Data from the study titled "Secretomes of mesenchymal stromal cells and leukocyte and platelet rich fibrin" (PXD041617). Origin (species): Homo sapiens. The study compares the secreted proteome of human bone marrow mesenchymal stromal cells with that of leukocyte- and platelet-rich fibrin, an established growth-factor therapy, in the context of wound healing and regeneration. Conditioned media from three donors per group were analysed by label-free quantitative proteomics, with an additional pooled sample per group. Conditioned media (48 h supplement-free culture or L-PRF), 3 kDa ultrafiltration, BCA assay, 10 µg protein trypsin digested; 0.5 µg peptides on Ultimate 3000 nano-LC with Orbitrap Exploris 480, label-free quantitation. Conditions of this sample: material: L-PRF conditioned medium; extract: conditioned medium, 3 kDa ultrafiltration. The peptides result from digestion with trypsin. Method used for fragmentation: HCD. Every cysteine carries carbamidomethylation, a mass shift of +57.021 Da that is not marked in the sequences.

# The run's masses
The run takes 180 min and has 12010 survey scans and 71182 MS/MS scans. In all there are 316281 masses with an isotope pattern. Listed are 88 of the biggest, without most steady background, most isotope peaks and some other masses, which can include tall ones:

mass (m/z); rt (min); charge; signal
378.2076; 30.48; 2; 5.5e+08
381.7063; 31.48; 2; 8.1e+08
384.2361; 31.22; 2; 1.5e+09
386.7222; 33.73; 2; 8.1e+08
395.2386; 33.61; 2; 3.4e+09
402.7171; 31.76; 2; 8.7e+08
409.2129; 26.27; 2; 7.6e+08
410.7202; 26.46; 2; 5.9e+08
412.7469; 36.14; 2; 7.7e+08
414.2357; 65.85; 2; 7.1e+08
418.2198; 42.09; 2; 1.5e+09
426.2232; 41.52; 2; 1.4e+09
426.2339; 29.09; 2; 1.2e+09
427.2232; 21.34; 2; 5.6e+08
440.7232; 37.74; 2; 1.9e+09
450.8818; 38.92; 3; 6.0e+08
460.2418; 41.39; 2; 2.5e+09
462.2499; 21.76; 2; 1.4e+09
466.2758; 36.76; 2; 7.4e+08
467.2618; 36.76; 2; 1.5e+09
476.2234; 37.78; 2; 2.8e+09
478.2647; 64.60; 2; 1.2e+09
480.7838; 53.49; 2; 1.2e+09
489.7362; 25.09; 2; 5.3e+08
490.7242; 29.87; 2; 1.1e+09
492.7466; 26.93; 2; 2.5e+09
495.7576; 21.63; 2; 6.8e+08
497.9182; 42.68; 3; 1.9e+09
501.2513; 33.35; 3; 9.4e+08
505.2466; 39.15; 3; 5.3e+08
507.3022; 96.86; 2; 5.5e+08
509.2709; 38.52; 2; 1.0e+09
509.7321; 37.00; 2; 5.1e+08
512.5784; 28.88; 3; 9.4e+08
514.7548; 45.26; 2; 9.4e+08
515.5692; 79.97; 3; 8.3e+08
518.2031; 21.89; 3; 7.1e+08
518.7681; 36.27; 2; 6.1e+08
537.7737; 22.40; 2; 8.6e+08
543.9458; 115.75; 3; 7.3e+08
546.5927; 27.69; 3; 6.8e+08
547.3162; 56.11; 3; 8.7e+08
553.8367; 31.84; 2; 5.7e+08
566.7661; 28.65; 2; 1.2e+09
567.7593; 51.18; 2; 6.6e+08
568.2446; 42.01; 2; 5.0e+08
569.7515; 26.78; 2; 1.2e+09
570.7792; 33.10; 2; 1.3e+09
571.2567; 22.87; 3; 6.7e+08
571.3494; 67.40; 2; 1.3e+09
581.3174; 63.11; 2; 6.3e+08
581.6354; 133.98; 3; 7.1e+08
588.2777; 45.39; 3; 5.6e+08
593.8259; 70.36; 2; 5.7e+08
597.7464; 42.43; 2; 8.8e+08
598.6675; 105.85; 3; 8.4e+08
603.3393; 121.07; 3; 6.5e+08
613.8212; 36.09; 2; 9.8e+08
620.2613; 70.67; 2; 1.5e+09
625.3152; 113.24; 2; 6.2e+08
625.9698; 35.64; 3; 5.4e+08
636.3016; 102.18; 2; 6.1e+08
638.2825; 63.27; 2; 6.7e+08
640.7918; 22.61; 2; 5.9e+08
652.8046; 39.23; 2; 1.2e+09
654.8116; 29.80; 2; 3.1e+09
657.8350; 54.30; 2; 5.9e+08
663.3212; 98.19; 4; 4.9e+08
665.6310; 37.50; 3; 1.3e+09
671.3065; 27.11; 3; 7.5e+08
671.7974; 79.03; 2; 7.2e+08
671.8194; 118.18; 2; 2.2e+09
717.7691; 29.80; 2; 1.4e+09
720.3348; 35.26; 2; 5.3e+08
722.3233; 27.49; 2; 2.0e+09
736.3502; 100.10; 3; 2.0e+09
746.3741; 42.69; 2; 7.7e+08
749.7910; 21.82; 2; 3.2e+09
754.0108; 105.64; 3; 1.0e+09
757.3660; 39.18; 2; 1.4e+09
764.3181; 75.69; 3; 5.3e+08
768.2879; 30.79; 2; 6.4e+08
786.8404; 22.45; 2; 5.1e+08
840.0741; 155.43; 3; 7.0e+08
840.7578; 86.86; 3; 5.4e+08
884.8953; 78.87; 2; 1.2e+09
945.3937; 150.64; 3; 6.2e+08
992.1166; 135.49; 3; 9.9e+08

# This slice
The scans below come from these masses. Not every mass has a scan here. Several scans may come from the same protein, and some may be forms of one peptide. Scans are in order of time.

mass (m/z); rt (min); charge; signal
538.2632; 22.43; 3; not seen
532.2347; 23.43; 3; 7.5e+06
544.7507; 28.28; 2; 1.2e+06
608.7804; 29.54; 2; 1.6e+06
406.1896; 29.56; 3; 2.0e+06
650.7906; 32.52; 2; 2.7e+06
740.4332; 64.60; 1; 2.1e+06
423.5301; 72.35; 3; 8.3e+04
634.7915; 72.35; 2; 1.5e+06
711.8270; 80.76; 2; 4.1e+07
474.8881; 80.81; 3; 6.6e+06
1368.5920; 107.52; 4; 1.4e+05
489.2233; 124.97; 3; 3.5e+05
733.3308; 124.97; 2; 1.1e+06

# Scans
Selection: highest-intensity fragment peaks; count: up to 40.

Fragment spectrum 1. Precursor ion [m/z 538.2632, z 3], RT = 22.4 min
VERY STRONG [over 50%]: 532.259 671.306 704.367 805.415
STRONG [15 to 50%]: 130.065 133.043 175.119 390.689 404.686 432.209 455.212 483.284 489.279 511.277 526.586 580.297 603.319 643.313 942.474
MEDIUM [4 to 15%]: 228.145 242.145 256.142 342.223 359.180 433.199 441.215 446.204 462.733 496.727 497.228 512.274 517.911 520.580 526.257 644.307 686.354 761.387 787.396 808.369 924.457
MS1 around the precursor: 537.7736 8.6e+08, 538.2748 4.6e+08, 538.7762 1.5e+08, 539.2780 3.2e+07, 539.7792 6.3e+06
Top candidate: RAPWCHTTNSQVR (confidence 99%)
Annotation:
133.043,imm. C(cam)
175.119,y1
228.145,b2
256.142,b4²⁺
404.686,b6²⁺
446.204,b7-H2O²⁺
455.212,b7²⁺
462.733,y8-H2O²⁺
483.284,a4
489.279,y4
496.727,b8-H2O²⁺
497.228,b8-H2O²⁺ 13C
511.277,b4
532.259,precursor-H2O³⁺
603.319,y5
643.313,a5
671.306,b5
686.354,y6-H2O
704.367,y6
805.415,y7
808.369,b6
924.457,y8-H2O
942.474,y8

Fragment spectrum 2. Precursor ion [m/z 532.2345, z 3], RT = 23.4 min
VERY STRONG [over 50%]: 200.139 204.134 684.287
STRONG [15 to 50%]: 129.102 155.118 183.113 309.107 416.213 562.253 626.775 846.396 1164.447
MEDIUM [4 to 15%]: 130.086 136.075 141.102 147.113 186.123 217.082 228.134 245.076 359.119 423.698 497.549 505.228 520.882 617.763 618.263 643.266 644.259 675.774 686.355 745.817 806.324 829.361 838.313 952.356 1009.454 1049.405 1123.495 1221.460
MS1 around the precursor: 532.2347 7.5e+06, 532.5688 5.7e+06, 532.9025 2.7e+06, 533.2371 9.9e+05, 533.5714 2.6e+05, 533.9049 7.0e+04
Top candidate: NLDENYCRNPDGK (confidence 99%)
Annotation:
129.102,y1-H2O
130.086,y1-NH3
136.075,imm. Y
147.113,y1
186.123,y2-H2O
200.139,a2
204.134,y2
217.082,internal DE-CO
228.134,b2
245.076,internal DE
359.119,internal DEN
416.213,y4
423.698,y7²⁺
505.228,y8²⁺
562.253,y9²⁺
617.763,y10-H2O²⁺
618.263,y10-NH3²⁺
626.775,y10²⁺
675.774,y11-NH3²⁺
684.287,y11²⁺
686.355,y6
829.361,y7-NH3
846.396,y7
1009.454,y8
1123.495,y9

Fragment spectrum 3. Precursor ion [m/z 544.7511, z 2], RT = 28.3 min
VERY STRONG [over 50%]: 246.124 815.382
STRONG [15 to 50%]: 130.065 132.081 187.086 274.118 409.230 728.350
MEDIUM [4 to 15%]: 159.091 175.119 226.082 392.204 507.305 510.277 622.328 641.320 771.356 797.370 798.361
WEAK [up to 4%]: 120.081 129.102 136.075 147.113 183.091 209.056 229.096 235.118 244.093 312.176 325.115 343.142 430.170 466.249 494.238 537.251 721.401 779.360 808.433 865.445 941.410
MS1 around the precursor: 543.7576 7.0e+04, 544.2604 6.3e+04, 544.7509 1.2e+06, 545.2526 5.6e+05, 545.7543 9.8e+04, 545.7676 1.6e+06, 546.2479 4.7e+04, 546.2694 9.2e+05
Top candidate: SWSSMTPHR (confidence 99%)
Annotation:
159.091,imm. W
175.119,y1
235.118,internal PH
246.124,a2
274.118,b2
312.176,y2
343.142,b3-H2O
392.204,y3-NH3
409.230,y3
430.170,b4-H2O
510.277,y4
641.320,y5
728.350,y6
797.370,y7-H2O
798.361,y7-NH3
815.382,y7

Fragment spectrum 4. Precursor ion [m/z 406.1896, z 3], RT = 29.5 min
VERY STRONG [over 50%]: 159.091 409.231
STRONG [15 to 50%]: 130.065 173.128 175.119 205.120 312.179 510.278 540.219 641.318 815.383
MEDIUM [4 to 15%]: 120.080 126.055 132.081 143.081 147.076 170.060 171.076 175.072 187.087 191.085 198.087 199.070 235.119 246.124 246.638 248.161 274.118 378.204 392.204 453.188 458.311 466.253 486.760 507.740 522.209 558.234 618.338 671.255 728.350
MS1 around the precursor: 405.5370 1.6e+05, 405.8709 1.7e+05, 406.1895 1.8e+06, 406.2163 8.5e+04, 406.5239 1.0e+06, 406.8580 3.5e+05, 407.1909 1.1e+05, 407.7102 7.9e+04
Relative to scan 3, this peptide measures about 128.06 Da heavier. The peaks in common include that scan's y1, y2, y3, y4, y5, y6 and y7.
Top candidate: QSWSSMTPHR (confidence 99%)
Annotation:
147.076,internal SS-CO
159.091,imm. W
175.072,internal SS
175.119,y1
198.087,b2-H2O
199.070,b2-NH3
205.120,y3²⁺
235.119,internal PH
246.124,internal SW-CO
246.638,y4-H2O²⁺
274.118,internal SW
312.179,y2
392.204,y3-NH3
409.231,y3
510.278,y4
558.234,b5-H2O
641.318,y5
728.350,y6
815.383,y7

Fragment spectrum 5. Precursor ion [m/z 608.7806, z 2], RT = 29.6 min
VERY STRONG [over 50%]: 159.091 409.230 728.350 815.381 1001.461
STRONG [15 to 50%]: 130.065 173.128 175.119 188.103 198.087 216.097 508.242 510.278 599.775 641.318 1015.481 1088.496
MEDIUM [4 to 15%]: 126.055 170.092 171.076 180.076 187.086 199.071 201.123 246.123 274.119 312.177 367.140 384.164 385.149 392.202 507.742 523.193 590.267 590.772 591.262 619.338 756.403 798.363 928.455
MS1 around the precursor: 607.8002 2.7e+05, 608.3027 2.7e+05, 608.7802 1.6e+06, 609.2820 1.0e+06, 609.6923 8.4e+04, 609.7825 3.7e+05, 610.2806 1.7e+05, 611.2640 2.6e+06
Same neutral mass as scan 4, in a different charge state and at about the same time. Shared peaks include scan 4's y1, y2, y3, y4, y5, y6 and y7.
Top candidate: QSWSSMTPHR (confidence 99%)
Annotation:
159.091,imm. W
175.119,y1
188.103,a2
198.087,b2-H2O
199.071,b2-NH3
216.097,b2
246.123,internal SW-CO
274.119,internal SW
312.177,y2
384.164,b3-H2O
385.149,b3-NH3
392.202,y3-NH3
409.230,y3
510.278,y4
599.775,precursor-H2O²⁺
641.318,y5
728.350,y6
798.363,y7-NH3
815.381,y7
1001.461,y8
1088.496,y9

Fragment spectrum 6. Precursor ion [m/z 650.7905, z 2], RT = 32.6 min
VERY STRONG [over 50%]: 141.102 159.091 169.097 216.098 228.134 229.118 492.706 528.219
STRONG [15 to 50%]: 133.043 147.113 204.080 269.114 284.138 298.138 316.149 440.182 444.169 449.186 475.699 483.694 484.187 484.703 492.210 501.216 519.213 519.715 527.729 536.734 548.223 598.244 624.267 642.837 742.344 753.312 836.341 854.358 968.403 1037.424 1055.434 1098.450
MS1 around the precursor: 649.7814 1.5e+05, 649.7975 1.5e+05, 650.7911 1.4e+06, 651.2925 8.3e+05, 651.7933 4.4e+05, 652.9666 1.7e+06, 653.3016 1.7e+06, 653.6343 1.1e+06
Top candidate: APWCHTTNSQV (confidence 99%)
Annotation:
133.043,imm. C(cam)
141.102,a2
159.091,imm. W
169.097,b2
216.098,internal TN
228.134,y2-H2O
229.118,y2-NH3
284.138,internal PW
316.149,y3-NH3
444.169,internal PWC
475.699,b8-H2O²⁺
484.703,b8²⁺
519.213,b9-H2O²⁺
519.715,b9-H2O²⁺ 13C
528.219,b9²⁺
753.312,b6
836.341,b7-H2O
854.358,b7
968.403,b8
1037.424,b9-H2O
1055.434,b9

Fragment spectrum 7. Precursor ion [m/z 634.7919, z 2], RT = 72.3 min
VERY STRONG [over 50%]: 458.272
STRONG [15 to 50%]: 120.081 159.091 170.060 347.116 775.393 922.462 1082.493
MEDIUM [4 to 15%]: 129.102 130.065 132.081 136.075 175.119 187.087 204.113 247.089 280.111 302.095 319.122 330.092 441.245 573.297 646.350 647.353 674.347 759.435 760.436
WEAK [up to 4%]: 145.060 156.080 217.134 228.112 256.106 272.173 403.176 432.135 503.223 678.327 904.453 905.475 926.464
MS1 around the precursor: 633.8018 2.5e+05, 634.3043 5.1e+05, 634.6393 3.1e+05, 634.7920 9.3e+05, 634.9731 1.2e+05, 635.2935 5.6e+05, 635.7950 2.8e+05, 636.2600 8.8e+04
Top candidate: WCFTTDPSVR (confidence 99%)
Annotation:
120.081,imm. F
159.091,imm. W
175.119,y1
319.122,a2
347.116,b2
441.245,y4-NH3
458.272,y4
573.297,y5
674.347,y6
775.393,y7
904.453,y8-H2O
922.462,y8
1082.493,y9

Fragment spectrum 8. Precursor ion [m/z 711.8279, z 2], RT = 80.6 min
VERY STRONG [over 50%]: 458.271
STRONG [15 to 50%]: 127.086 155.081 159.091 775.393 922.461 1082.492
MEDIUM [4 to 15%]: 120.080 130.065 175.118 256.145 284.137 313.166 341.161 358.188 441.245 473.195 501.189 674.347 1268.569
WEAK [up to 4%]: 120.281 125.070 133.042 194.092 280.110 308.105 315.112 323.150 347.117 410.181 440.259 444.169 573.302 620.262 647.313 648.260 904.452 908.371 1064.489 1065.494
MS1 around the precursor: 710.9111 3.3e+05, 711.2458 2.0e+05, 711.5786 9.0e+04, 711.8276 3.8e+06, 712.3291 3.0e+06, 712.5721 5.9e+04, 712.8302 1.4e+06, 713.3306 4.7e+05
Relative to scan 7, this peptide measures about 154.07 Da heavier. The peaks in common include that scan's y1, y4, y5, y6, y7, y8 and y9. Moved by the same mass: that scan's b2 to 501.189 (b4 here).
Top candidate: GPWCFTTDPSVR (confidence 99%)
Annotation:
120.080,imm. F
127.086,a2
133.042,imm. C(cam)
155.081,b2
159.091,imm. W
175.118,y1
256.145,internal PW-CO
280.110,internal CF-CO
284.137,internal PW
308.105,internal CF
313.166,a3
323.150,b3-H2O
341.161,b3
347.117,internal WC
440.259,y4-H2O
441.245,y4-NH3
444.169,internal PWC
458.271,y4
473.195,a4
501.189,b4
573.302,y5
620.262,a5
648.260,b5
674.347,y6
775.393,y7
904.452,y8-H2O
922.461,y8
1064.489,y9-H2O
1065.494,y9-H2O 13C
1082.492,y9
1268.569,y10

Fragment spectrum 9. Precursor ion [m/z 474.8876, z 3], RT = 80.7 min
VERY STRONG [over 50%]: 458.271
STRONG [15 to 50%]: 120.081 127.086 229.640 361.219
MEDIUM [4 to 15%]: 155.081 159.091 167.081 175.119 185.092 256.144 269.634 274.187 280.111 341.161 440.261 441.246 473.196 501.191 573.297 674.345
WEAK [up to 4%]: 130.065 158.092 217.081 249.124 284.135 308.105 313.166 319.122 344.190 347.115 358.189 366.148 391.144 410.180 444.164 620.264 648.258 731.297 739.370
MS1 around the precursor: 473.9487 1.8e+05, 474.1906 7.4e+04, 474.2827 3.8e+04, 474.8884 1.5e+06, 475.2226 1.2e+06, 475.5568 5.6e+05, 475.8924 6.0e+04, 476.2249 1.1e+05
Same neutral mass as scan 8, at another charge and at about the same time. Recurring here: that scan's b2, b3, b4, b5, y1, y4, y5 and y6.
Top candidate: GPWCFTTDPSVR (confidence 99%)
Annotation:
120.081,imm. F
127.086,a2
155.081,b2
158.092,y1-NH3
159.091,imm. W
167.081,internal PS-H2O
175.119,y1
185.092,internal PS
217.081,internal TD
229.640,y4²⁺
249.124,internal FT
274.187,y2
280.111,internal CF-CO
308.105,internal CF
313.166,a3
319.122,internal WC-CO
341.161,b3
344.190,y3-NH3
347.115,internal WC
361.219,y3
440.261,y4-H2O
441.246,y4-NH3
458.271,y4
473.196,a4
501.191,b4
573.297,y5
620.264,a5
648.258,b5
674.345,y6
731.297,b6-H2O

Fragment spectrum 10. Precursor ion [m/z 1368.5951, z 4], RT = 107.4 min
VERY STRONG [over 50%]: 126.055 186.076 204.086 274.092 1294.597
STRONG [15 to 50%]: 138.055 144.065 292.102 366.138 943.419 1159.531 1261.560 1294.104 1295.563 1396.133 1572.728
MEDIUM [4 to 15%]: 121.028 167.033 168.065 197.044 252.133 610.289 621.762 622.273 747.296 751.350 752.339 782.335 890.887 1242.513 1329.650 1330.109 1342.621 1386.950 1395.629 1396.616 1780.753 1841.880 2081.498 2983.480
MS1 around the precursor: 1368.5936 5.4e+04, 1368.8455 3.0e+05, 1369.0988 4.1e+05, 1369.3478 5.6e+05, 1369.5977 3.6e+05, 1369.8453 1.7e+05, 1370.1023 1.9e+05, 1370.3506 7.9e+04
Top candidate: none found

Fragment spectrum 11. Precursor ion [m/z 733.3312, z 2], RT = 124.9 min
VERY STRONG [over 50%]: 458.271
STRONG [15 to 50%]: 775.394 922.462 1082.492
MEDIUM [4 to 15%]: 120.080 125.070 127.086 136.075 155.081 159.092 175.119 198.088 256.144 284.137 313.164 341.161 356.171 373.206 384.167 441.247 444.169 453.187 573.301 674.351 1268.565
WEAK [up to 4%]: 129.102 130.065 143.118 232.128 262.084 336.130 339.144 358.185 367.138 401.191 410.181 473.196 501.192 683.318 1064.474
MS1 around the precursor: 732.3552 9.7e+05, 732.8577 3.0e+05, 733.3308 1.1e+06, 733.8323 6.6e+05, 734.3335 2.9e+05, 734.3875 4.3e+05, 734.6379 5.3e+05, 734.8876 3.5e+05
Against scan 8, this peptide measures about 43.01 Da heavier. Shared peaks include that scan's y1, y4, y5, y6, y7, y8, y9 and y10. Moved by the same mass: scan 8's b2 to 198.088, b3 to 384.167.
Top candidate: [Carbamyl]-GPWCFTTDPSVR (confidence 85%)
Annotation:
120.080,imm. F
159.092,imm. W
175.119,y1
198.088,b2
256.144,internal PW-CO
284.137,internal PW
356.171,a3
384.167,b3
441.247,y4-NH3
444.169,internal PWC
458.271,y4
573.301,y5
674.351,y6
683.318,y11²⁺
775.394,y7
922.462,y8
1064.474,y9-H2O
1082.492,y9
1268.565,y10

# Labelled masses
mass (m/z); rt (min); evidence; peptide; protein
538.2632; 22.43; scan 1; RAPWCHTTNSQVR; PLG
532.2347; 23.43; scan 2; NLDENYCRNPDGK; PLG
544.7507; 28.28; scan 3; SWSSMTPHR; PLG (or a close relative)
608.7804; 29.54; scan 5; QSWSSMTPHR; PLG (or a close relative)
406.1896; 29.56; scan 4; QSWSSMTPHR; PLG (or a close relative)
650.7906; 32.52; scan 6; APWCHTTNSQV; PLG
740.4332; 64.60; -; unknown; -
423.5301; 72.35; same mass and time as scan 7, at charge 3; WCFTTDPSVR; PLG
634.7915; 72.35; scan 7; WCFTTDPSVR; PLG
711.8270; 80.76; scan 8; GPWCFTTDPSVR; PLG
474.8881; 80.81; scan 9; GPWCFTTDPSVR; PLG
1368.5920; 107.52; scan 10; unknown; -
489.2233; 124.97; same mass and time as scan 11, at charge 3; [Carbamyl]-GPWCFTTDPSVR; PLG
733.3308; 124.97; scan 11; [Carbamyl]-GPWCFTTDPSVR; PLG

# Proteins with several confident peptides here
- Scans 1, 2, 3, 4, 5, 6, 7, 8, 9 and 11: 7 peptides of Plasminogen (PLG, P00747). These scans cover residues 318-343, 399-408 and 434-445 of its 810 residues. 2 of the peptides could also come from a close relative.